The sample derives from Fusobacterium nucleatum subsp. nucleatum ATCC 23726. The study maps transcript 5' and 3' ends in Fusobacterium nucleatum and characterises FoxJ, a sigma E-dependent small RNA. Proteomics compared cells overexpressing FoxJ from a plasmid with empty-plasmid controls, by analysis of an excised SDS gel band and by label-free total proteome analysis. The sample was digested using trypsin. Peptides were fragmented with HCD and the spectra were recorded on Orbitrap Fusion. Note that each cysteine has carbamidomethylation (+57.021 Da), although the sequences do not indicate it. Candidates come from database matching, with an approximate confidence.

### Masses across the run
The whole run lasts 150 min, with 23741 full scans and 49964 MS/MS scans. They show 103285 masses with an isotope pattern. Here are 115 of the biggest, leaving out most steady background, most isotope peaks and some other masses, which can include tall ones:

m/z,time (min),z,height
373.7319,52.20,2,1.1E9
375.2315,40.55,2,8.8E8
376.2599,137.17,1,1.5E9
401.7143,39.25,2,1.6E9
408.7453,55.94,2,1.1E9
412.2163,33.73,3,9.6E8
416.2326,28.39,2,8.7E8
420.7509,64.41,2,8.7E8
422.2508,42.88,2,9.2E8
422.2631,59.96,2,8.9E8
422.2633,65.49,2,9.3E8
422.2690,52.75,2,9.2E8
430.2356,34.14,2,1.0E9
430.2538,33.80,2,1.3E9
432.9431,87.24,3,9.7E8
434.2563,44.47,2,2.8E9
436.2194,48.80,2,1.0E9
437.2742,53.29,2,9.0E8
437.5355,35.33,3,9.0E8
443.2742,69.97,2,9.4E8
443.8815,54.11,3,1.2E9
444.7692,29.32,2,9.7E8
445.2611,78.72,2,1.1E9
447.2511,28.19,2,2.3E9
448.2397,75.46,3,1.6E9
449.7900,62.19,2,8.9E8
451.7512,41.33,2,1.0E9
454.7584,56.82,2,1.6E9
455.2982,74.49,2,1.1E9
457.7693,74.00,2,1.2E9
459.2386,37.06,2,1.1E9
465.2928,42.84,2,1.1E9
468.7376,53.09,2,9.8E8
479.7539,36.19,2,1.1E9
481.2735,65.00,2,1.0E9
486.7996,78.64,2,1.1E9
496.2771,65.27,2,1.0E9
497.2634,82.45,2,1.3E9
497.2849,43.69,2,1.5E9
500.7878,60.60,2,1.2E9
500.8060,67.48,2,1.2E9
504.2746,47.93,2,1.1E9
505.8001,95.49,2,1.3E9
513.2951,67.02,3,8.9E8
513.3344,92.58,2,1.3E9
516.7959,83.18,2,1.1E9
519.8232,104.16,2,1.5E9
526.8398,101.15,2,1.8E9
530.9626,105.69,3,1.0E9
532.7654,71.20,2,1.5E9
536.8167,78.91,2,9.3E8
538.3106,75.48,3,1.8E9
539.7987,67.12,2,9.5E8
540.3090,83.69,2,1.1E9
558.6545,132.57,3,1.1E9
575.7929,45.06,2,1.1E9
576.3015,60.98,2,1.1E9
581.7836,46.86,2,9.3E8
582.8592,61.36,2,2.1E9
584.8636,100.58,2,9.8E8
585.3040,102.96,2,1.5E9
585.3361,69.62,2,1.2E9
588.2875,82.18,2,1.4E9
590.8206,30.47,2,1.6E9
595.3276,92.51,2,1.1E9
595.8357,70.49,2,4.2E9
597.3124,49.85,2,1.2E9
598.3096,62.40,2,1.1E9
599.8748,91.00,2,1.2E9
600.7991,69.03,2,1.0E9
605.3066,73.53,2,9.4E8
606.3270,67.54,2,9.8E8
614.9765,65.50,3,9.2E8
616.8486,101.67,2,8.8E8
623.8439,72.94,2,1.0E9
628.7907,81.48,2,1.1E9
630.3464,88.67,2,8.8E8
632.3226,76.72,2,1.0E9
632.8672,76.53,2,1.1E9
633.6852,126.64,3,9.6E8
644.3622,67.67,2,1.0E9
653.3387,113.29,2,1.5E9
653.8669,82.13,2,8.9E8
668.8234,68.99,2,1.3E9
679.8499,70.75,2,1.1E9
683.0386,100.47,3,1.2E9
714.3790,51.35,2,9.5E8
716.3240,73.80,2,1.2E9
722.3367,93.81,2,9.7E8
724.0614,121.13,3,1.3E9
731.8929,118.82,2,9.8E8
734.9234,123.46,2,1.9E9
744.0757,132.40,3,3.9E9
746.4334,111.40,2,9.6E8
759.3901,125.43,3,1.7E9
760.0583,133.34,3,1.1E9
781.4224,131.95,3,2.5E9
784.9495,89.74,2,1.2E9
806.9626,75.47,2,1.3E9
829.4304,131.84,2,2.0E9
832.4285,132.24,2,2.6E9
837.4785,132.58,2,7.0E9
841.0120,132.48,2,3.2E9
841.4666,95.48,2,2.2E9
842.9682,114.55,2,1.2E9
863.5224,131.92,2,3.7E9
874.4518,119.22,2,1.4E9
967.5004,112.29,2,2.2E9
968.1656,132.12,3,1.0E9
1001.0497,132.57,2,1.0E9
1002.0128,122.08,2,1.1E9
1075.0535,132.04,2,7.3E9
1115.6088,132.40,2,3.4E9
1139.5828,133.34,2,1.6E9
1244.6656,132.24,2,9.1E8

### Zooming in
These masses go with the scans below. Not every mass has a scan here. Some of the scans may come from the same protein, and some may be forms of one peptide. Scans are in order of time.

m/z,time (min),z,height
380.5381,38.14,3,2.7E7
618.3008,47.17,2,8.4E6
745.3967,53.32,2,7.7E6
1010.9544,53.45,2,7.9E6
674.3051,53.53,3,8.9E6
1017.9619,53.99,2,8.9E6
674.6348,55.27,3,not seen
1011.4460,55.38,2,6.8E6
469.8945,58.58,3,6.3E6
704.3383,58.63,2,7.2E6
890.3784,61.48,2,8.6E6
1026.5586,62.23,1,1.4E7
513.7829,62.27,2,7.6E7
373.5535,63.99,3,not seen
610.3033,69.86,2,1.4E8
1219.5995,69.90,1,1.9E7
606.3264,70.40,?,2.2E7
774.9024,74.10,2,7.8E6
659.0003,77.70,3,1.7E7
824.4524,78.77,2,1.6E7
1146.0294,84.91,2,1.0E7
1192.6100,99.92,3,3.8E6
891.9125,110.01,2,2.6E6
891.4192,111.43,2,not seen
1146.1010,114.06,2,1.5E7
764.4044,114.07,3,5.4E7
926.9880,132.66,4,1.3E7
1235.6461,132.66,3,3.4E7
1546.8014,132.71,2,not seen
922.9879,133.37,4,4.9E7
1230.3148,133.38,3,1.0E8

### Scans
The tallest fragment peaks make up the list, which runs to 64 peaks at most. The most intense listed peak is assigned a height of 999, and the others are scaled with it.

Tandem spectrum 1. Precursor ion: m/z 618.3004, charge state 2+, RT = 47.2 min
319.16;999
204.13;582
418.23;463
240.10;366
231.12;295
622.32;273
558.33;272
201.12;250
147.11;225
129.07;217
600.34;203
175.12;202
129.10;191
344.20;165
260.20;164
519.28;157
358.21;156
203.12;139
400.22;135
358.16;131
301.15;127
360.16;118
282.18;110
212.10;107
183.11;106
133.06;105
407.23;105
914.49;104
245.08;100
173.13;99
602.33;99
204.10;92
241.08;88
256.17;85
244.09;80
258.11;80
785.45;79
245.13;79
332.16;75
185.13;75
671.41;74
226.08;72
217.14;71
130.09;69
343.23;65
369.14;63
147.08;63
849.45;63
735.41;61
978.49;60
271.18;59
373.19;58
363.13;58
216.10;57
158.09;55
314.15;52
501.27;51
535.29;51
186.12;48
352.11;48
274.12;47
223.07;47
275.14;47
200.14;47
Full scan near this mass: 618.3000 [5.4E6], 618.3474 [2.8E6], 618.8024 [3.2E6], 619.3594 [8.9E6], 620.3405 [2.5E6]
Peptide call: EQENISQM(+15.99)LK [0.99]
Protein: Outer membrane autotransporter barrel domain protein (HMPREF0397_1639, D5REK4)
Peak labels:
ion	m/z
y1-H2O+	129.10
y1-NH3+	130.09
y1+	147.11
b2-H2O+	240.10
b2-NH3+	241.08
b2+	258.11
y2+	260.20
y3-CH4SO+	343.23
b3-H2O+	369.14
y3+	407.23
y4+	535.29
y5-CH4SO+	558.33
y5+	622.32
y6-CH4SO+	671.41
y6+	735.41
y7-CH4SO+	785.45
y7+	849.45
y8-CH4SO+	914.49
y8+	978.49

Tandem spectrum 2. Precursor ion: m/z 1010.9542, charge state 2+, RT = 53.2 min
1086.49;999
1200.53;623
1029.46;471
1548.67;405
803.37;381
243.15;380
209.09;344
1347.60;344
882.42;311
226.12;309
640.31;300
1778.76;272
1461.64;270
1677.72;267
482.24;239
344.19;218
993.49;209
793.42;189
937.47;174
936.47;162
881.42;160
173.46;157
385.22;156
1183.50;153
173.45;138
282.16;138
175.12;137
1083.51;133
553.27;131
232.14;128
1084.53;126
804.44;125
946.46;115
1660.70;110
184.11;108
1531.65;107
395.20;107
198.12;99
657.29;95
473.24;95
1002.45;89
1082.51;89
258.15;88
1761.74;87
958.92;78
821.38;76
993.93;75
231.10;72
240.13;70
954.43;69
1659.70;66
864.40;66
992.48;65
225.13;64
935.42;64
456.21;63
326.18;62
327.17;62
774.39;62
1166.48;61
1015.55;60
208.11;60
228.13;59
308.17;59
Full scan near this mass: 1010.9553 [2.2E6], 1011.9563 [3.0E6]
Peptide call: NKTESNFNGPEYSASYGR [0.99]
Protein: Outer membrane autotransporter barrel domain protein (HMPREF0397_1639, D5REK4)
Peak labels:
ion	m/z
y1+	175.12
b2-H2O+	225.13
b2-NH3+	226.12
internal-TE	231.10
y2+	232.14
b2+	243.15
b3-H2O+	326.18
b3-NH3+	327.17
b3+	344.19
y3+	395.20
b4-NH3+	456.21
b4+	473.24
y4+	482.24
y5+	553.27
y6+	640.31
b6-NH3+	657.29
y7+	803.37
b7+	821.38
b8+	935.42
precursor-NH3++	1002.45
y9+	1029.46
y10+	1086.49
y11-NH3+	1183.50
y11+	1200.53
y12+	1347.60
y13+	1461.64
y14-NH3+	1531.65
y14+	1548.67
y15-H2O+	1659.70
y15-NH3+	1660.70
y15+	1677.72
y16-NH3+	1761.74
y16+	1778.76

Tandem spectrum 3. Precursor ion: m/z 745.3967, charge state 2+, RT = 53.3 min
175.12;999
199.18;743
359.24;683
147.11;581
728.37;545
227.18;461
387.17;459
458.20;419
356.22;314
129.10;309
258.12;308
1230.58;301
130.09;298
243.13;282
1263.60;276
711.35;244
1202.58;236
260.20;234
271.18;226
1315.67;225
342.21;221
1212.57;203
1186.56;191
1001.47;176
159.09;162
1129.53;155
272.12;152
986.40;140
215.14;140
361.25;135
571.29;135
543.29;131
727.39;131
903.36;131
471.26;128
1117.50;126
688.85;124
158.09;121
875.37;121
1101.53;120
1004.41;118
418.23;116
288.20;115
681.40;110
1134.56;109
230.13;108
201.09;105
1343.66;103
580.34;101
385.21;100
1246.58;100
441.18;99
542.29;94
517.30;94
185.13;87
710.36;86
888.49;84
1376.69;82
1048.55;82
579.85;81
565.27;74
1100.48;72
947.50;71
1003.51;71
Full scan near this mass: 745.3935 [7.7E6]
Peptide call: ITANAATTVEVDGVK at M+1 [0.70]; else anything else [0.30]
Protein: a variant or close relative of Outer membrane autotransporter barrel domain protein (HMPREF0397_1639, D5REK4), if the peptide is right
Peak labels:
ion	m/z
y1-H2O+	129.10
y1-NH3+	130.09
y1+	147.11
b2+	215.14
y4+	418.23
b5+	471.26
y5+	517.30
b6+	542.29
b6+ isotope	543.29
y9+	947.50

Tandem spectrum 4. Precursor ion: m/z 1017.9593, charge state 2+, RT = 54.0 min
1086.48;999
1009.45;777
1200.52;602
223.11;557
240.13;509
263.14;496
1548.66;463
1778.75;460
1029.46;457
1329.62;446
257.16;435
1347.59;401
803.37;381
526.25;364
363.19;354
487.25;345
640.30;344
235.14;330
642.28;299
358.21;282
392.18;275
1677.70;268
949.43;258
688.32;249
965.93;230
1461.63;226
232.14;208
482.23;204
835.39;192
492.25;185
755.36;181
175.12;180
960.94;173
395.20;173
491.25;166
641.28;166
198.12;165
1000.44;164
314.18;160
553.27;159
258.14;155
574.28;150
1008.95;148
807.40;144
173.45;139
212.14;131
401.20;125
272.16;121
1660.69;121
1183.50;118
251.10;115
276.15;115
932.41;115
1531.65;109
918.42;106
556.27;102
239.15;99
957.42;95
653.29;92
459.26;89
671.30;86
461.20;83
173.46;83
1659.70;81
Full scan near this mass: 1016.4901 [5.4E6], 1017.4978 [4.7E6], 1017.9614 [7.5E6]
Relative to scan 2, the neutral mass is about 14.01 Da heavier. The peaks in common include scan 2's y9+, y10+, y11+, y12+, y13+, y14+, y15+ and y16+. Moved by the same mass: scan 2's b2+ to 257.16, b3+ to 358.21, b4+ to 487.25, b7+ to 835.39, b8+ to 949.43.
Peptide call: NK(+14.02)TESNFNGPEYSASYGR [0.90]
Protein: Outer membrane autotransporter barrel domain protein (HMPREF0397_1639, D5REK4)
Peak labels:
ion	m/z
y1+	175.12
internal-YS-CO	223.11
y2+	232.14
b2-H2O+	239.15
b2-NH3+	240.13
internal-YS	251.10
b2+	257.16
b3+	358.21
y3+	395.20
a4+	459.26
y4+	482.23
b4+	487.25
y5+	553.27
b5-H2O+	556.27
b5+	574.28
y6+	640.30
b6-NH3+	671.30
b6+	688.32
y7+	803.37
a7+	807.40
b7+	835.39
y8+	932.41
b8+	949.43
y17++	960.94
precursor-H2O++	1008.95
precursor-NH3++	1009.45
y9+	1029.46
y10+	1086.48
y11-NH3+	1183.50
y11+	1200.52
y12+	1347.59
y13+	1461.63
y14-NH3+	1531.65
y14+	1548.66
y15-H2O+	1659.70
y15-NH3+	1660.69
y15+	1677.70
y16+	1778.75

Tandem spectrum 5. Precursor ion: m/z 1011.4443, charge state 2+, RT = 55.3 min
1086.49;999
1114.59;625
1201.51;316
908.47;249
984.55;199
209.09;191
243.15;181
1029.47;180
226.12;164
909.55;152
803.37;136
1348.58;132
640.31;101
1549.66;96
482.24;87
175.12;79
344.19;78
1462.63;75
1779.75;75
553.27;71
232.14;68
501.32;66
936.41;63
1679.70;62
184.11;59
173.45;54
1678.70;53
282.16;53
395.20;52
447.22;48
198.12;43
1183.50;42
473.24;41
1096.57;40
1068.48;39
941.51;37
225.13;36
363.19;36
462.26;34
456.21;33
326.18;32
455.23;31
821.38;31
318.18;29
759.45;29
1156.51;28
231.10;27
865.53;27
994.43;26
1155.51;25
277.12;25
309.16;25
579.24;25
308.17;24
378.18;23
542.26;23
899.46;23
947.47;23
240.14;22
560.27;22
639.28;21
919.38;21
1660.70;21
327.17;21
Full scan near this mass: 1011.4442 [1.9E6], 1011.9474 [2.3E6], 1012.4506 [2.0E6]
Against scan 2, the neutral mass is about 0.98 Da heavier. Shared peaks include that scan's y2+, y3+, y4+, y5+, y6+, y7+, y9+ and y10+. Shifted by that mass: scan 2's b8+ to 936.41, y11+ to 1201.51, y12+ to 1348.58, y13+ to 1462.63, y14+ to 1549.66.
Peptide call: NKTESNFN(+0.98)GPEYSASYGR [0.99]
Protein: Outer membrane autotransporter barrel domain protein (HMPREF0397_1639, D5REK4)
Peak labels:
ion	m/z
y1+	175.12
b2-H2O+	225.13
b2-NH3+	226.12
internal-TE	231.10
y2+	232.14
b2+	243.15
b3-H2O+	326.18
b3-NH3+	327.17
b3+	344.19
y3-NH3+	378.18
y3+	395.20
b4-H2O+	455.23
b4-NH3+	456.21
b4+	473.24
y4+	482.24
b5-H2O+	542.26
y5+	553.27
b5+	560.27
y6+	640.31
y7+	803.37
b7+	821.38
b8-NH3+	919.38
b8+	936.41
y9+	1029.47
y10-H2O+	1068.48
y10+	1086.49
y11-H2O+	1183.50
y11+	1201.51
y12+	1348.58
y13+	1462.63
y14+	1549.66
y15-H2O+	1660.70
y15+	1678.70
y15+ isotope	1679.70
y16+	1779.75

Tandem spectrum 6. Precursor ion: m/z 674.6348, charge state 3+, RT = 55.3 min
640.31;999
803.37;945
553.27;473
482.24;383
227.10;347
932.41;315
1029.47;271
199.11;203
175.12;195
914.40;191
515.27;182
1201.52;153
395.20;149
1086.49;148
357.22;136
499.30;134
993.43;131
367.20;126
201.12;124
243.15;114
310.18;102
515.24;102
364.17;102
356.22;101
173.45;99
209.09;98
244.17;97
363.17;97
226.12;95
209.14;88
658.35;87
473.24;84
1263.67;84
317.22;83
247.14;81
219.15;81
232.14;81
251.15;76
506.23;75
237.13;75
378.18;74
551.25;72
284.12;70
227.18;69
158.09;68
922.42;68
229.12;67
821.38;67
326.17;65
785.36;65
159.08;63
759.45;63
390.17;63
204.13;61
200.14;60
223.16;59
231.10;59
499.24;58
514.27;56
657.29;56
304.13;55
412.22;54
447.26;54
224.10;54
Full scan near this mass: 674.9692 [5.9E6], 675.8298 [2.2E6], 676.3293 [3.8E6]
The same neutral mass as scan 5, at another charge and at about the same time. The peaks in common include that scan's y3+, y4+, y5+, y6+, y7+, y9+, y10+ and y11+.
Peptide call: NKTESNFN(+0.98)GPEYSASYGR [0.99]
Protein: Outer membrane autotransporter barrel domain protein (HMPREF0397_1639, D5REK4)
Peak labels:
ion	m/z
y1-NH3+	158.09
internal-SA	159.08
y1+	175.12
internal-PE-CO	199.11
internal-PE-H2O	209.09
b2-NH3+	226.12
internal-PE	227.10
internal-TE	231.10
y2+	232.14
b2+	243.15
internal-GPE	284.12
y3-NH3+	378.18
internal-PEY	390.17
y3+	395.20
b4+	473.24
y4+	482.24
y9-H2O++	506.23
y9++	515.24
y5+	553.27
y6+	640.31
b6-NH3+	657.29
y7-H2O+	785.36
y7+	803.37
b7+	821.38
y8-H2O+	914.40
y8+	932.41
b9+	993.43
y9+	1029.47
y10+	1086.49
y11+	1201.52

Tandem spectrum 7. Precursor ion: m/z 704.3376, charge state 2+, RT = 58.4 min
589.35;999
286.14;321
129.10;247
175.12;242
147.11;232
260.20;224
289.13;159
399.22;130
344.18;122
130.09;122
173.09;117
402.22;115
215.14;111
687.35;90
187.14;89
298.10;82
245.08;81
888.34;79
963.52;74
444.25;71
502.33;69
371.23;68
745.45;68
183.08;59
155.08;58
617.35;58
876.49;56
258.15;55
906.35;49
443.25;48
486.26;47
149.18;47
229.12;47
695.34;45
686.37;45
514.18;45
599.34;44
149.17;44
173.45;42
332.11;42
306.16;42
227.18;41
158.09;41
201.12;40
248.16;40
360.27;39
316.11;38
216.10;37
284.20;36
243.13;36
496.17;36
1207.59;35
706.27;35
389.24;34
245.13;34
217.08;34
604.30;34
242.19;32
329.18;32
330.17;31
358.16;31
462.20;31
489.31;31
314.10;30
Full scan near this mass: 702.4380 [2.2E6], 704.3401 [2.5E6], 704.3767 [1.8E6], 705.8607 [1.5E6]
Peptide call: EADESMKDIELK [0.99]
Protein: Outer membrane autotransporter barrel domain protein (HMPREF0397_1639, D5REK4)
Peak labels:
ion	m/z
y1-H2O+	129.10
y1-NH3+	130.09
y1+	147.11
a2+	173.09
b2-H2O+	183.08
y2-H2O+	242.19
y2+	260.20
b3-H2O+	298.10
internal-DES-H2O	314.10
b3+	316.11
internal-DES	332.11
internal-DIE	358.16
y3-H2O+	371.23
y3+	389.24
internal-SMKD	462.20
internal-KDIE	486.26
y4+	502.33
b5-H2O+	514.18
y5-H2O+	599.34
y10++	604.30
y5+	617.35
precursor-H2O++	695.34
y6+	745.45
y7+	876.49
b8-H2O+	888.34
b8+	906.35
y8+	963.52
y10+	1207.59

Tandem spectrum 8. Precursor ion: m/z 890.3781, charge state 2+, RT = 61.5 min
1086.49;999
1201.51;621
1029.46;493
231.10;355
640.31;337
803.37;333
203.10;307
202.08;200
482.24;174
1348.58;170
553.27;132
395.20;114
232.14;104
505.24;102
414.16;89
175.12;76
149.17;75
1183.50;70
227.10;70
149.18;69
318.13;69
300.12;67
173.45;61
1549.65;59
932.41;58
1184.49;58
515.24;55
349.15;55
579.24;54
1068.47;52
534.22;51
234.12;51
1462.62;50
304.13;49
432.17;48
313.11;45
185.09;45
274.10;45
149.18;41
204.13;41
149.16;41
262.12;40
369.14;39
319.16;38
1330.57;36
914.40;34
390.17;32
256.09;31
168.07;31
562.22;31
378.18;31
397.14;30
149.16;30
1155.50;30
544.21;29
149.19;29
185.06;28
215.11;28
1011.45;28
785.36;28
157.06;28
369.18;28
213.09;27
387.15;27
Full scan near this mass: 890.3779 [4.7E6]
Against scan 5, the neutral mass is about 242.13 Da lighter. Recurring here: scan 5's y6+, y7+, y9+, y10+, y11+, y12+, y13+ and y14+. Moved by the same mass: that scan's b4+ to 231.10 (b2+ here), b5+ to 318.13 (b3+ here), b7+ to 579.24 (b5+ here).
Peptide call: TESNFN(+0.98)GPEYSASYGR [0.99]
Protein: Outer membrane autotransporter barrel domain protein (HMPREF0397_1639, D5REK4)
Peak labels:
ion	m/z
y1+	175.12
internal-SN	202.08
a2+	203.10
b2-H2O+	213.09
y2-NH3+	215.11
internal-PE	227.10
b2+	231.10
y2+	232.14
internal-NF-CO	234.12
internal-NF	262.12
b3-H2O+	300.12
b3+	318.13
internal-SNF	349.15
y3-NH3+	378.18
internal-PEY	390.17
y3+	395.20
b4-H2O+	414.16
b4+	432.17
y4+	482.24
y9++	515.24
y5+	553.27
b5-NH3+	562.22
b5+	579.24
y6+	640.31
y7-H2O+	785.36
y7+	803.37
y8-H2O+	914.40
y8+	932.41
y9-H2O+	1011.45
y9+	1029.46
y10-H2O+	1068.47
y10+	1086.49
y11-H2O+	1183.50
y11-NH3+	1184.49
y11+	1201.51
y12-H2O+	1330.57
y12+	1348.58
y13+	1462.62
y14+	1549.65

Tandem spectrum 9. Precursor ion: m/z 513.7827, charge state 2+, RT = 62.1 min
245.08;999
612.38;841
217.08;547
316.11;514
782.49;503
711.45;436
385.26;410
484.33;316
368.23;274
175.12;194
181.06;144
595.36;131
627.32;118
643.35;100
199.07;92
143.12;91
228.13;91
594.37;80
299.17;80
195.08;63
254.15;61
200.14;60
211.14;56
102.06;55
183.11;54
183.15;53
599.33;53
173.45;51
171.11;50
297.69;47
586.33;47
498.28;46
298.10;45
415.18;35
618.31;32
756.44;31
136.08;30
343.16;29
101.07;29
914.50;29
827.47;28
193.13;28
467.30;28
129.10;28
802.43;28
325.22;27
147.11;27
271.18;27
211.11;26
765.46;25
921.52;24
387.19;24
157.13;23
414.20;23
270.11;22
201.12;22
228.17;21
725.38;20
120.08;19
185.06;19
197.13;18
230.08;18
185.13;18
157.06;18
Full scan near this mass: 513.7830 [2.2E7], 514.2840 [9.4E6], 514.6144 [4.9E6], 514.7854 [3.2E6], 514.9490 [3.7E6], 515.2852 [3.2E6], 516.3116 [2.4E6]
Peptide call: DEAVQVPLR [0.99]
Protein: Outer membrane autotransporter barrel domain protein (HMPREF0397_1639, D5REK4)
Peak labels:
ion	m/z
immonium Q	101.07
immonium E	102.06
internal-AV-CO	143.12
internal-AV	171.11
y1+	175.12
internal-PL-CO	183.15
internal-VP	197.13
internal-VQ-CO	200.14
internal-PL	211.14
a2+	217.08
internal-VQ	228.13
b2+	245.08
y2-NH3+	271.18
b3-H2O+	298.10
internal-AVQ	299.17
b3+	316.11
y3-NH3+	368.23
y3+	385.26
a4+	387.19
b4+	415.18
y4-NH3+	467.30
y4+	484.33
y5-NH3+	595.36
y5+	612.38
y6+	711.45
y7-NH3+	765.46
y7+	782.49

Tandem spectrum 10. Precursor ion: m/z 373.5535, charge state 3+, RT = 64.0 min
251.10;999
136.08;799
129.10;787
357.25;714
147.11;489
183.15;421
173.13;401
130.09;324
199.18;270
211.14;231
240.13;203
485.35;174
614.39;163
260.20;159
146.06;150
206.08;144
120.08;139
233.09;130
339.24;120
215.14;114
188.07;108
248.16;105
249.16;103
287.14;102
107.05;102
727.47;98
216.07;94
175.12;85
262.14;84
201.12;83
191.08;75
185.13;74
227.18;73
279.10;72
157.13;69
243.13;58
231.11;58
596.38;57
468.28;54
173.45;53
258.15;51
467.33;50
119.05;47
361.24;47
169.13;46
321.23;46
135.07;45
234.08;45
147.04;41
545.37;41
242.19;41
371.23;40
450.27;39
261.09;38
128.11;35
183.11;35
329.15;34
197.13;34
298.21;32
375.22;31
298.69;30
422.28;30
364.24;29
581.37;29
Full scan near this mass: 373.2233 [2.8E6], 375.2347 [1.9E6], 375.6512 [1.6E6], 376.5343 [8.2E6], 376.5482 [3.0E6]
Peptide call: DYLLEKPIK [0.50]; else DYLLEKPLK [0.50]
The I/L forms fit the peaks equally well.
Protein: 3-oxoacid CoA-transferase, A subunit (ctfA, D5RCS0)
Peak labels under the best match:
ion	m/z
y1-H2O+	129.10
y1-NH3+	130.09
immonium Y	136.08
y1+	147.11
internal-PI-CO	183.15
internal-LL-CO	199.18
internal-PI	211.14
internal-LE-CO	215.14
internal-LL	227.18
internal-EK-H2O	240.13
y2-H2O+	242.19
internal-LE	243.13
a2+	251.10
internal-EK	258.15
y2+	260.20
b2-H2O+	261.09
b2+	279.10
y5-H2O++	298.69
y3-H2O+	339.24
y3+	357.25
y6++	364.24
internal-LEK	371.23
y4-H2O+	467.33
internal-LEKP	468.28
y4+	485.35
y5-H2O+	596.38
y5+	614.39
y6+	727.47

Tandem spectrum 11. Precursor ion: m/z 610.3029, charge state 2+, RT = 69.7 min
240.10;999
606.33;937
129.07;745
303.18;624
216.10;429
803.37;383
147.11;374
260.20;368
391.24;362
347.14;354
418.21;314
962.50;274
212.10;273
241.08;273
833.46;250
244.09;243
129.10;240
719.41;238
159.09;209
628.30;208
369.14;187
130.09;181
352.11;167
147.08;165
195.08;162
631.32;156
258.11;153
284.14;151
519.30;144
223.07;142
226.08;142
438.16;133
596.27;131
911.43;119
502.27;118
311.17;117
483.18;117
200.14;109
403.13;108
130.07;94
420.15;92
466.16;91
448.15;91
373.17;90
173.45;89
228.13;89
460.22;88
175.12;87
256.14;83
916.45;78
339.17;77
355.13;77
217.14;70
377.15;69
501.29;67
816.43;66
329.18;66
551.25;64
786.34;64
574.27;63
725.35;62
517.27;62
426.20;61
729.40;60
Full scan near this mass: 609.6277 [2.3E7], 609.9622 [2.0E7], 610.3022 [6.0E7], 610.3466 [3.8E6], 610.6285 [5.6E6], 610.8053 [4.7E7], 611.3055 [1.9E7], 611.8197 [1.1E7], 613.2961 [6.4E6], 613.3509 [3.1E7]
Relative to scan 1, this peptide measures about 15.99 Da lighter. Recurring here: that scan's b2+, y1+ and y2+. Shifted by that mass: that scan's y3+ to 391.24, y4+ to 519.30, y5+ to 606.33, y6+ to 719.41, y7+ to 833.46.
Peptide call: EQENISQMLK [0.99]
Protein: Outer membrane autotransporter barrel domain protein (HMPREF0397_1639, D5REK4)
Peak labels:
ion	m/z
y1-H2O+	129.10
y1-NH3+	130.09
y1+	147.11
internal-NI-CO	200.14
internal-SQ	216.10
internal-EN-H2O	226.08
internal-NI	228.13
b2-H2O+	240.10
b2-NH3+	241.08
internal-EN	244.09
b2+	258.11
y2+	260.20
internal-ISQ-H2O	311.17
internal-ISQ	329.18
internal-SQM	347.14
b3-H2O+	369.14
y3+	391.24
internal-ISQM	460.22
b4-H2O+	483.18
y4-H2O+	501.29
y4-NH3+	502.27
y4+	519.30
b5-H2O+	596.27
y5+	606.33
y6+	719.41
y7-NH3+	816.43
y7+	833.46
y8+	962.50

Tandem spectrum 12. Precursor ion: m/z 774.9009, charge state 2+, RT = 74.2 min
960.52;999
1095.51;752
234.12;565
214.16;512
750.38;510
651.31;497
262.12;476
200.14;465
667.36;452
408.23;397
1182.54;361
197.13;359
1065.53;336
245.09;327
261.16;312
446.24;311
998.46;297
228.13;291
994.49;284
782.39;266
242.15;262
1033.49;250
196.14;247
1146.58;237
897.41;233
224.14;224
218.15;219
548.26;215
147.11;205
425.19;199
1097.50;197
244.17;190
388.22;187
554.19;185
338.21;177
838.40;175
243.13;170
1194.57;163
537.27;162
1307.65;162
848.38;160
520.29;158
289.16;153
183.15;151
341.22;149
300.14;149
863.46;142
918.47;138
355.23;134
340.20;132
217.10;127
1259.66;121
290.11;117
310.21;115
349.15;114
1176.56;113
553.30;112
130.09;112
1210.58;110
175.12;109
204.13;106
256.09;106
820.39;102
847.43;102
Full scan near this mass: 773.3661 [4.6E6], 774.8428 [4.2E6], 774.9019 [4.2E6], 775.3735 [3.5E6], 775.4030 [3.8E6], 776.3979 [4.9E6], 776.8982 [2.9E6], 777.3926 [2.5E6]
Peptide call: KGSSNNPIVNEFGGK at M+1 [0.98]
Protein: a variant or close relative of Outer membrane autotransporter barrel domain protein (HMPREF0397_1639, D5REK4)
Peak labels:
ion	m/z
y1-NH3+	130.09
y1+	147.11
y2+	204.13
y3+	261.16
internal-FGG	262.12
internal-PIV	310.21
y4+	408.23
y5+	537.27
internal-PIVNE	553.30
y6+	651.31
y7+	750.38
y8+	863.46
y9+	960.52

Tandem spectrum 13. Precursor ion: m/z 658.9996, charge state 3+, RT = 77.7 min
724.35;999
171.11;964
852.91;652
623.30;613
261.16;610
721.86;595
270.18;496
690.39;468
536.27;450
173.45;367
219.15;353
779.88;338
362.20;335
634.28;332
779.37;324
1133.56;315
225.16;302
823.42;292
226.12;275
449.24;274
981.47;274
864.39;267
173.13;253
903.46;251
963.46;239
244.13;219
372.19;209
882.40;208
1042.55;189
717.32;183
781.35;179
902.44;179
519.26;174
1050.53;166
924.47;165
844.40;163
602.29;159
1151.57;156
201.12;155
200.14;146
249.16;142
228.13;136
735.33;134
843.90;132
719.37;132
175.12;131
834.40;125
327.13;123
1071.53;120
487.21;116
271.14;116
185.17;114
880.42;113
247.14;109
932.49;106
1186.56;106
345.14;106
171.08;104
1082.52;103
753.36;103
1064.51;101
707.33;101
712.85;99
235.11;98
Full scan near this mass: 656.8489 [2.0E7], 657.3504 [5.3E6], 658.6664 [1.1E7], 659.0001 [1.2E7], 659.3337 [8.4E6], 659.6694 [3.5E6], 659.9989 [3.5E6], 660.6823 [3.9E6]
Peptide call: GLVFN(+0.98)GGKDFTITSSSTNK at M+1 [0.90]
Protein: a variant or close relative of Outer membrane autotransporter barrel domain protein (HMPREF0397_1639, D5REK4)
Peak labels:
ion	m/z
b2+	171.11
internal-VF-CO	219.15
y2-NH3+	244.13
internal-VF	247.14
y2+	261.16
b3+	270.18
y3+	362.20
y4+	449.24
y5+	536.27
y6+	623.30
y14-H2O++	712.85
y14++	721.86
y7+	724.35
y15++	779.37
y15++ isotope	779.88
y16-H2O++	843.90
y16-NH3++	844.40
y16++	852.91
y17++	902.44

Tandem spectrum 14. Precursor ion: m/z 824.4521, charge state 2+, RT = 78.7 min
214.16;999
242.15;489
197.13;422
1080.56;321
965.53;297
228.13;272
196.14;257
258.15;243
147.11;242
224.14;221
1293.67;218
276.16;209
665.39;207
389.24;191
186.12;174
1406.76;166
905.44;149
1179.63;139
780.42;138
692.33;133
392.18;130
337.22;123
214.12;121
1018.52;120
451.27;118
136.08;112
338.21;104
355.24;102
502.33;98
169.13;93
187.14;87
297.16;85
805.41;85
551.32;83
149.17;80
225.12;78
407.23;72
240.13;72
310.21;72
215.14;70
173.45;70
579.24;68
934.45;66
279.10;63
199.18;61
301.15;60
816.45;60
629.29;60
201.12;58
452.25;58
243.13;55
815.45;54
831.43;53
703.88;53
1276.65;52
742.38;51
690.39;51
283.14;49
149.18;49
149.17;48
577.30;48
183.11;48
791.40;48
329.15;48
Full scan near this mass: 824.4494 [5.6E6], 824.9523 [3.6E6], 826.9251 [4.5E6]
Peptide call: QIINVDGKDYLLEK [0.99]
Protein: 3-oxoacid CoA-transferase, A subunit (ctfA, D5RCS0)
Peak labels:
ion	m/z
immonium Y	136.08
y1+	147.11
internal-GK	186.12
internal-NV	214.12
a2+	214.16
internal-LE-CO	215.14
b2-H2O+	224.14
b2-NH3+	225.12
internal-IN	228.13
b2+	242.15
internal-LE	243.13
y2-H2O+	258.15
y2+	276.16
internal-DY	279.10
internal-DGK	301.15
internal-NVD	329.15
b3-H2O+	337.22
b3-NH3+	338.21
b3+	355.24
y3+	389.24
internal-DYL	392.18
b4-H2O+	451.27
b4-NH3+	452.25
y4+	502.33
b5-NH3+	551.32
y5+	665.39
y12++	703.88
y6+	780.42
precursor-H2O++	815.45
y8+	965.53
y9+	1080.56
y10+	1179.63
y11-NH3+	1276.65
y11+	1293.67
y12+	1406.76

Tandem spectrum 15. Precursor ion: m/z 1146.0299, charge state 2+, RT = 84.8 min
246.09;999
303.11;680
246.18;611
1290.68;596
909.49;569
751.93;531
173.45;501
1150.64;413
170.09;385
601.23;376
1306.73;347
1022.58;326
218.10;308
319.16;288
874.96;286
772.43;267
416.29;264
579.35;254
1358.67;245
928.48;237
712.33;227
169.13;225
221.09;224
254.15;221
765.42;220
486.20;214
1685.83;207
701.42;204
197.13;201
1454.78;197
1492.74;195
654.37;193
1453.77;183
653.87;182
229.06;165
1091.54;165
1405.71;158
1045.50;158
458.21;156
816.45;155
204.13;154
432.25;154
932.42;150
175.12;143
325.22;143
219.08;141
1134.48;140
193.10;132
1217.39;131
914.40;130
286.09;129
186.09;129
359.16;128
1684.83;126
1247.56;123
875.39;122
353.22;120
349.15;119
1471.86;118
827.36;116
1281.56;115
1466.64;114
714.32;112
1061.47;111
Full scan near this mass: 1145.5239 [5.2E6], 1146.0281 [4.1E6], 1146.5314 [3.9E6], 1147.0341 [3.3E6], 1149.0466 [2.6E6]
Peptide call: NM(+15.99)GYGQFSNGKYYGEYGIVK [0.80]; else anything else [0.20]
Protein: Outer membrane autotransporter barrel domain protein (HMPREF0397_1639, D5REK4), if the peptide is right
Peak labels:
ion	m/z
y2+	246.18
y4+	416.29
y5+	579.35
y7+	765.42
y8+	928.48
y9+	1091.54

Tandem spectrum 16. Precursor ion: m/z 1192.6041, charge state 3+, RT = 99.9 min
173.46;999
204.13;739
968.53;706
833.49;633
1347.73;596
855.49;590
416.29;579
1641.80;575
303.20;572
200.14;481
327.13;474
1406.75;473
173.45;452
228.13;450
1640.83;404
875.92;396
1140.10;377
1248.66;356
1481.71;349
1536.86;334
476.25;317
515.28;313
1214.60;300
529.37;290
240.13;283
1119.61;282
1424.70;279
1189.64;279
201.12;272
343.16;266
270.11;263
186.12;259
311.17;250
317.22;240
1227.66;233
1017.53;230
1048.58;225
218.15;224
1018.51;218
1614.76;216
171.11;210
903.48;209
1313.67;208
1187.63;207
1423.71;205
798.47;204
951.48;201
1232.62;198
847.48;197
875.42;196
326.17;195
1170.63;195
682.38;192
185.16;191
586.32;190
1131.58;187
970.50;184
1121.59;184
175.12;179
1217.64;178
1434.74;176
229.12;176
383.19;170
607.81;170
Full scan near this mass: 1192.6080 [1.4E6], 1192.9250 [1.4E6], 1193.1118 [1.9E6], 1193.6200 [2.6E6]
Peptide call: VTNKGTINVNGEVIGMVVEDTSEGLNDTGAEIVAK at M+2 [0.45]; else VTNKGTINVN(+0.98)GEVIGMVVEDTSEGLNDTGAEIVAK at M+1 [0.10]; else anything else [0.45]
A deamidated peptide is hard to tell from a heavier isotope of the unmodified one.
Protein: a variant or close relative of Outer membrane autotransporter barrel domain protein (HMPREF0397_1639, D5REK4), if the peptide is right
Peak labels under the best match:
ion	m/z
y2-H2O+	200.14
b2+	201.12
y2+	218.15
y3+	317.22
y9+	903.48
y10+	1017.53
y12+	1187.63

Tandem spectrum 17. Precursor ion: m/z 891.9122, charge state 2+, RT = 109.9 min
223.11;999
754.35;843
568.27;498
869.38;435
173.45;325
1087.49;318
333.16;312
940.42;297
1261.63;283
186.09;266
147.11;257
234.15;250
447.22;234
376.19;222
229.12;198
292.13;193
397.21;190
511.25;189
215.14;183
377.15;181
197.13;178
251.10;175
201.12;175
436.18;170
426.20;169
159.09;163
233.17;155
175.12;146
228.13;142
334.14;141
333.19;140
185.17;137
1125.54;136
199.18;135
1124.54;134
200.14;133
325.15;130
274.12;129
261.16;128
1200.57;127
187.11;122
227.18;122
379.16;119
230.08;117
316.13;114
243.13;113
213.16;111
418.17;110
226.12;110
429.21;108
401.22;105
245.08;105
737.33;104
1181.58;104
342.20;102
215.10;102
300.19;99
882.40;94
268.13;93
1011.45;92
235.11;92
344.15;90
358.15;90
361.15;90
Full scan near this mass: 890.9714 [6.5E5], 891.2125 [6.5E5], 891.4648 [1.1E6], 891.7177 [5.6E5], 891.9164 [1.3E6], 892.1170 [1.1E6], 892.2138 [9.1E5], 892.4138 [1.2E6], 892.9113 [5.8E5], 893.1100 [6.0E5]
Peptide call: SYQGFIFAN(+0.98)WGNYSK [0.99]
Protein: Outer membrane autotransporter barrel domain protein (HMPREF0397_1639, D5REK4)
Peak labels:
ion	m/z
y1+	147.11
immonium W	159.09
internal-QG	186.09
a2+	223.11
internal-FI-CO	233.17
y2+	234.15
b2+	251.10
internal-FI	261.16
internal-YQ	292.13
internal-QGF	333.16
internal-FAN(+0.98)	334.14
internal-WGN	358.15
b3-H2O+	361.15
b3+	379.16
y3+	397.21
b4-H2O+	418.17
b4+	436.18
internal-IFAN(+0.98)	447.22
y4+	511.25
y5+	568.27
y6-NH3+	737.33
y6+	754.35
y7+	869.38
y8+	940.42
b9-H2O+	1011.45
y9+	1087.49
y10+	1200.57

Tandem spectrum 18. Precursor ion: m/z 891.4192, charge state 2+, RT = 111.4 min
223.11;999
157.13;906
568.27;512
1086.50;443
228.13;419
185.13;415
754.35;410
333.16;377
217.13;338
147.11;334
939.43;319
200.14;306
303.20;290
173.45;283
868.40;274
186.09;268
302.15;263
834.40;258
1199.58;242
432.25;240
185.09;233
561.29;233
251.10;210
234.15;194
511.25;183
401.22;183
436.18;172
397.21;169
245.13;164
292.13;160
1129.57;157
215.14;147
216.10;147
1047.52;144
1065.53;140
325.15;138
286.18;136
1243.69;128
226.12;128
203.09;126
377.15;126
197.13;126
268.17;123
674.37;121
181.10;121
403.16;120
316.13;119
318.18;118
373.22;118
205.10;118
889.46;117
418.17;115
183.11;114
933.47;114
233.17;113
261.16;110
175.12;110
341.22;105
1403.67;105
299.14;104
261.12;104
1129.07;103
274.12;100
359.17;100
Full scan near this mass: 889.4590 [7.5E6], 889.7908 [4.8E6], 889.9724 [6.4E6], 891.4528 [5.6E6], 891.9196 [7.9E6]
Relative to scan 17, this peptide measures about 0.99 Da lighter. Shared peaks include scan 17's b2+, b4+, y1+, y2+, y3+, y4+, y5+ and y6+. Moved by the same mass: scan 17's y7+ to 868.40, y8+ to 939.43, y9+ to 1086.50, y10+ to 1199.58.
Peptide call: SYQGFIFANWGNYSK [0.99]
Protein: Outer membrane autotransporter barrel domain protein (HMPREF0397_1639, D5REK4)
Peak labels:
ion	m/z
y1+	147.11
a2+	223.11
y2+	234.15
b2+	251.10
internal-GFI	318.18
internal-QGF	333.16
y3+	397.21
b4-H2O+	418.17
b4+	436.18
y4+	511.25
y5+	568.27
y6+	754.35
y7+	868.40
y8+	939.43
y9+	1086.50
y10+	1199.58
y12+	1403.67

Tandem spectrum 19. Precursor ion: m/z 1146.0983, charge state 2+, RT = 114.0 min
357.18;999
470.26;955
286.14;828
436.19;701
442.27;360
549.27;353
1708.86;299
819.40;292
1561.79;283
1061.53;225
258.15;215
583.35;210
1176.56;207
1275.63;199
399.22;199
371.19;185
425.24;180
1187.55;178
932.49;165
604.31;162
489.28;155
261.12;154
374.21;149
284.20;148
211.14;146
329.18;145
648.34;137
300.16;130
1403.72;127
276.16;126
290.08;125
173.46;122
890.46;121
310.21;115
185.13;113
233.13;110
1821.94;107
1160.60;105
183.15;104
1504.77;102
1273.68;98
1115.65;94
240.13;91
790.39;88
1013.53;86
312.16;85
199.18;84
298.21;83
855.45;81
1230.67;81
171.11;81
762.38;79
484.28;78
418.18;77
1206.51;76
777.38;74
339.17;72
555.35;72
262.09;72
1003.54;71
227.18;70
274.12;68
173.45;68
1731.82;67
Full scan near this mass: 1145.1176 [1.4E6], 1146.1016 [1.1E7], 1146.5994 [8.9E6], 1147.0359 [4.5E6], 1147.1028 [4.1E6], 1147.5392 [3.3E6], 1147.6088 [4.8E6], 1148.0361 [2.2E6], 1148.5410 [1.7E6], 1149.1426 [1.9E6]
Peptide call: ADVALIFGTKVDELGNVICEK [0.99]
Protein: 3-oxoacid CoA-transferase, A subunit (ctfA, D5RCS0)
Peak labels:
ion	m/z
internal-VA	171.11
internal-AL	185.13
internal-LI-CO	199.18
internal-LI	227.18
a3+	258.15
internal-CE-CO	262.09
internal-IC	274.12
y2+	276.16
internal-VAL	284.20
b3+	286.14
internal-CE	290.08
internal-ALI	298.21
internal-ELG	300.16
a4+	329.18
b4-H2O+	339.17
b4+	357.18
internal-DVAL	399.22
y3-H2O+	418.18
y3+	436.19
a5+	442.27
b5+	470.26
y4+	549.27
a6+	555.35
b6+	583.35
y5+	648.34
y6+	762.38
y7+	819.40
y8+	932.49
y18++	1003.54
y9+	1061.53
b11+	1115.65
y10+	1176.56
b12+	1230.67
y11+	1275.63
y12+	1403.72
y13+	1504.77
y14+	1561.79
y15+	1708.86
y16+	1821.94
Another precursor seems to contribute: YPIVSIEDGLGEDDWDGWVK [z=2] - b2+ 261.12, b3+ 374.21, y4+ 489.28, y5+ 604.31, y6+ 790.39, y10+ 1206.51

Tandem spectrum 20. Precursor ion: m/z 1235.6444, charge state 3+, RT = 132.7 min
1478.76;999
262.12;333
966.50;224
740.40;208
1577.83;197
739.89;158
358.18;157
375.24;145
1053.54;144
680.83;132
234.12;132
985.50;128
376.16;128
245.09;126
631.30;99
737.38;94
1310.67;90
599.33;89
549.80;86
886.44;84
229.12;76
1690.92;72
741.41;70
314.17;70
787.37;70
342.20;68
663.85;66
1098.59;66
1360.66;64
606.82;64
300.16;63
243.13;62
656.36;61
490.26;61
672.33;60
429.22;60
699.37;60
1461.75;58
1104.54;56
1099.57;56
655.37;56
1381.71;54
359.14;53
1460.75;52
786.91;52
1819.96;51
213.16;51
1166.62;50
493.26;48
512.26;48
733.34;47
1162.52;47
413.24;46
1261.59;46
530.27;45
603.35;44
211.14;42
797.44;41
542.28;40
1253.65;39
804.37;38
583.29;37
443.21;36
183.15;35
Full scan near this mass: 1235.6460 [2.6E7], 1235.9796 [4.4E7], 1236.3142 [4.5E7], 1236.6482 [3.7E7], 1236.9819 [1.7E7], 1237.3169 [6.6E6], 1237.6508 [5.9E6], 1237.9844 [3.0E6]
Peptide call: NFNPLM(+15.99)ATAADVVIVEALEIVPAGSLSPEHLDISR [0.99]
Protein: 3-oxoacid CoA-transferase, A subunit (ctfA, D5RCS0)
Peak labels:
ion	m/z
internal-PL-CO	183.15
internal-PL	211.14
internal-VI	213.16
internal-VE	229.12
a2+	234.12
internal-LE	243.13
b2-NH3+	245.09
b2+	262.12
internal-VEA	300.16
internal-DVV	314.17
internal-IVE	342.20
internal-PLM(+15.99)	358.18
b3-NH3+	359.14
y3+	375.24
b3+	376.16
internal-IVEA	413.24
internal-PLM(+15.99)A	429.22
internal-EALE	443.21
y4+	490.26
internal-PLM(+15.99)AT	530.27
y5+	603.35
b6+	733.34
y14++	739.89
b7+	804.37
y8+	966.50
y9+	1053.54
b11+	1162.52
y10+	1166.62
y11+	1253.65
b12+	1261.59
y12+	1310.67
b13+	1360.66
y13+	1381.71
y14-H2O+	1460.75
y14-NH3+	1461.75
y14+	1478.76
y15+	1577.83
y16+	1690.92
y17+	1819.96

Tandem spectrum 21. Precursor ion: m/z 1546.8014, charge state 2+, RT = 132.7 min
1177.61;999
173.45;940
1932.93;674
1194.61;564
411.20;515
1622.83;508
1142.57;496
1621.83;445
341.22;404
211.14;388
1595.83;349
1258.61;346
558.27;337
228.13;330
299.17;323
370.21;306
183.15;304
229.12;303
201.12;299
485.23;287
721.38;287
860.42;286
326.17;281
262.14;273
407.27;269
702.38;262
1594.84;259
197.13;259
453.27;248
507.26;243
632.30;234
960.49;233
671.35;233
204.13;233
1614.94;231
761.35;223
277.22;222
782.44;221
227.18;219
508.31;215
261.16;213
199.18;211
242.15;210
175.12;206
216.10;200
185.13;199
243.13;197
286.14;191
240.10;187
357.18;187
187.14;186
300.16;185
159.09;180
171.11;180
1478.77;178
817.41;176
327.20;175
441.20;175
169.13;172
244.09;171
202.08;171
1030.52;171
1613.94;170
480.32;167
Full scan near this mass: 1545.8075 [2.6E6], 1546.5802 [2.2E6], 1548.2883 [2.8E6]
Peptide call: no reliable match

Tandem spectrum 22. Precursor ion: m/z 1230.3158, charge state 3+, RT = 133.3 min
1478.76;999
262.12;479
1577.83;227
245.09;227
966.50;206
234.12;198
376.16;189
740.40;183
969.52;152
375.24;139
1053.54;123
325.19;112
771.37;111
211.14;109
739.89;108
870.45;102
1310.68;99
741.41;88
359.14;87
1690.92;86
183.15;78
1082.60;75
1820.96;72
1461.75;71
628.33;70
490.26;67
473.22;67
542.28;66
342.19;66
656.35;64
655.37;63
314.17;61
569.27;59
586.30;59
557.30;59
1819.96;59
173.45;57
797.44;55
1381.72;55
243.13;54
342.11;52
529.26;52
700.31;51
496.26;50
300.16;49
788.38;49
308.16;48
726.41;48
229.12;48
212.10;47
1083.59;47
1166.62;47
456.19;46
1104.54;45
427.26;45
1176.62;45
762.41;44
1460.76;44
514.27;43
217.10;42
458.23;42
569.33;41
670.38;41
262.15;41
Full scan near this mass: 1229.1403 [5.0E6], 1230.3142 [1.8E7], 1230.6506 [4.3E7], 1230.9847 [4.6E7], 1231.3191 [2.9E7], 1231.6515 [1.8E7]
Compared with scan 20, this peptide measures about 15.99 Da lighter. The peaks in common include that scan's y10+, y12+, y13+, y14+, y14++, y15+, y16+ and y17+. Moved by the same mass: scan 20's b7+ to 788.38.
Peptide call: NFNPLMATAADVVIVEALEIVPAGSLSPEHLDISR [0.98]
Protein: 3-oxoacid CoA-transferase, A subunit (ctfA, D5RCS0)
Peak labels:
ion	m/z
internal-PL-CO	183.15
internal-PL	211.14
internal-NP	212.10
internal-VE	229.12
a2+	234.12
internal-LE	243.13
b2-NH3+	245.09
b2+	262.12
y2+	262.15
internal-VEA	300.16
internal-DVV	314.17
internal-NPL	325.19
internal-PLM	342.19
b3-NH3+	359.14
y3+	375.24
b3+	376.16
internal-DVVI	427.26
b4-NH3+	456.19
b4+	473.22
y4+	490.26
internal-PLMAT	514.27
b5-NH3+	569.27
b5+	586.30
b6-NH3+	700.31
y14++	739.89
b7+	788.38
y8+	966.50
y9+	1053.54
y10+	1166.62
y12+	1310.68
y13+	1381.72
y14-H2O+	1460.76
y14-NH3+	1461.75
y14+	1478.76
y15+	1577.83
y16+	1690.92
y17+	1819.96
y17+ isotope	1820.96

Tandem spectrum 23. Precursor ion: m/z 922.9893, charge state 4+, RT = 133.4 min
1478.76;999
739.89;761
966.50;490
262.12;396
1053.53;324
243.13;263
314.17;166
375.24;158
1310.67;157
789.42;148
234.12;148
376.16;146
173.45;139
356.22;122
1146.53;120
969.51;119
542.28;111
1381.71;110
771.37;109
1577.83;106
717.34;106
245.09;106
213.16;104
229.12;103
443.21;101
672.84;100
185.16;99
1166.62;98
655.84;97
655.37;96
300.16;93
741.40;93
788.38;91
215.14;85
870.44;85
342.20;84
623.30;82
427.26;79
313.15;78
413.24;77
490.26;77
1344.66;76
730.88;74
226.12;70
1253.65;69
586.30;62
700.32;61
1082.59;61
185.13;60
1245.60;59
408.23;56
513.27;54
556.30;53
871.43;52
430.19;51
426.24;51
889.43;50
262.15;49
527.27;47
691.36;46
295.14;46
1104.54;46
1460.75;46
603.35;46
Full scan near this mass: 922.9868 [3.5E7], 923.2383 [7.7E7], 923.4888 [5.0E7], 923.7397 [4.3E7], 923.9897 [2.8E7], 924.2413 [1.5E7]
The same neutral mass as scan 22, in a different charge state and at about the same time. The peaks in common include scan 22's y8+, y9+, y10+, y12+, y13+, y14+, y14++ and y15+.
Peptide call: NFNPLMATAADVVIVEALEIVPAGSLSPEHLDISR [0.99]
Protein: 3-oxoacid CoA-transferase, A subunit (ctfA, D5RCS0)
Peak labels:
ion	m/z
internal-AL	185.13
internal-VI-CO	185.16
internal-VI	213.16
internal-LE-CO	215.14
internal-PAG	226.12
internal-VE	229.12
a2+	234.12
internal-LE	243.13
b2-NH3+	245.09
b2+	262.12
y2+	262.15
internal-VEA	300.16
internal-PAGS	313.15
internal-DVV	314.17
internal-IVE	342.20
internal-LEI	356.22
y3+	375.24
b3+	376.16
internal-IVEA	413.24
internal-PAGSL	426.24
internal-DVVI	427.26
internal-EALE	443.21
y4+	490.26
internal-PAGSLS	513.27
y9++	527.27
b5+	586.30
y5+	603.35
y12++	655.84
y13++	691.36
b6-NH3+	700.32
b6+	717.34
y14-H2O++	730.88
y14++	739.89
b7+	788.38
y15++	789.42
b8+	889.43
y8+	966.50
y9+	1053.53
b11+	1146.53
y10+	1166.62
b12+	1245.60
y11+	1253.65
y12+	1310.67
b13+	1344.66
y13+	1381.71
y14-H2O+	1460.75
y14+	1478.76
y15+	1577.83

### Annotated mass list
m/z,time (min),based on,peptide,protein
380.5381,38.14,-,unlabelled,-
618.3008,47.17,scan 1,EQENISQM(+15.99)LK,Outer membrane autotransporter barrel domain protein (D5REK4)
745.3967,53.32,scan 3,ITANAATTVEVDGVK at M+1 (uncertain),"a variant or close relative of Outer membrane autotransporter barrel domain protein (D5REK4), if the peptide is right"
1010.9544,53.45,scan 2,NKTESNFNGPEYSASYGR,Outer membrane autotransporter barrel domain protein (D5REK4)
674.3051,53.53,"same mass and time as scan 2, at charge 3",NKTESNFNGPEYSASYGR,Outer membrane autotransporter barrel domain protein (D5REK4)
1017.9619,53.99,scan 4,NK(+14.02)TESNFNGPEYSASYGR,Outer membrane autotransporter barrel domain protein (D5REK4)
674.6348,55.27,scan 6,NKTESNFN(+0.98)GPEYSASYGR,Outer membrane autotransporter barrel domain protein (D5REK4)
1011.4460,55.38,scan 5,NKTESNFN(+0.98)GPEYSASYGR,Outer membrane autotransporter barrel domain protein (D5REK4)
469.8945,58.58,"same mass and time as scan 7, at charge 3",EADESMKDIELK,Outer membrane autotransporter barrel domain protein (D5REK4)
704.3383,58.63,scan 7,EADESMKDIELK,Outer membrane autotransporter barrel domain protein (D5REK4)
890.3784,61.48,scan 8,TESNFN(+0.98)GPEYSASYGR,Outer membrane autotransporter barrel domain protein (D5REK4)
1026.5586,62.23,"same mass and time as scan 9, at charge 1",DEAVQVPLR,Outer membrane autotransporter barrel domain protein (D5REK4)
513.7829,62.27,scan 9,DEAVQVPLR,Outer membrane autotransporter barrel domain protein (D5REK4)
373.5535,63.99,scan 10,DYLLEKPIK (I or L uncertain),ctfA
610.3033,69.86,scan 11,EQENISQMLK,Outer membrane autotransporter barrel domain protein (D5REK4)
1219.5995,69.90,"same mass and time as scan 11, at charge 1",EQENISQMLK,Outer membrane autotransporter barrel domain protein (D5REK4)
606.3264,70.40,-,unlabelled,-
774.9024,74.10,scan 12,KGSSNNPIVNEFGGK at M+1,a variant or close relative of Outer membrane autotransporter barrel domain protein (D5REK4)
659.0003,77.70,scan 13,GLVFN(+0.98)GGKDFTITSSSTNK at M+1,a variant or close relative of Outer membrane autotransporter barrel domain protein (D5REK4)
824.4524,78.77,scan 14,QIINVDGKDYLLEK,ctfA
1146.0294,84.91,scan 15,NM(+15.99)GYGQFSNGKYYGEYGIVK (uncertain),"Outer membrane autotransporter barrel domain protein (D5REK4), if the peptide is right"
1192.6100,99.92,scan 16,VTNKGTINVNGEVIGMVVEDTSEGLNDTGAEIVAK at M+2 (only a guess),"a variant or close relative of Outer membrane autotransporter barrel domain protein (D5REK4), if the peptide is right"
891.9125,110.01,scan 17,SYQGFIFAN(+0.98)WGNYSK,Outer membrane autotransporter barrel domain protein (D5REK4)
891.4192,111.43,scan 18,SYQGFIFANWGNYSK,Outer membrane autotransporter barrel domain protein (D5REK4)
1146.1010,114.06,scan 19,ADVALIFGTKVDELGNVICEK,ctfA
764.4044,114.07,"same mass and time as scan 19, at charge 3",ADVALIFGTKVDELGNVICEK,ctfA
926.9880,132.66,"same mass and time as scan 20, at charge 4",NFNPLM(+15.99)ATAADVVIVEALEIVPAGSLSPEHLDISR,ctfA
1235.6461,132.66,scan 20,NFNPLM(+15.99)ATAADVVIVEALEIVPAGSLSPEHLDISR,ctfA
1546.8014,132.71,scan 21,unlabelled,-
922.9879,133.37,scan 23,NFNPLMATAADVVIVEALEIVPAGSLSPEHLDISR,ctfA
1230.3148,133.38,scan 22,NFNPLMATAADVVIVEALEIVPAGSLSPEHLDISR,ctfA

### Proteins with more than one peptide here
- Scans 1, 2, 4, 5, 6, 7, 8, 9, 11, 12, 13, 17 and 18: 8 peptides of Outer membrane autotransporter barrel domain protein (HMPREF0397_1639, D5REK4) or of its close relatives. Scans 3, 15 and 16 may belong here too.
- Scans 10, 14, 19, 20, 22 and 23: 4 peptides of 3-oxoacid CoA-transferase, A subunit (ctfA, D5RCS0). These scans cover residues 132-169 and 173-207 of its 217 residues.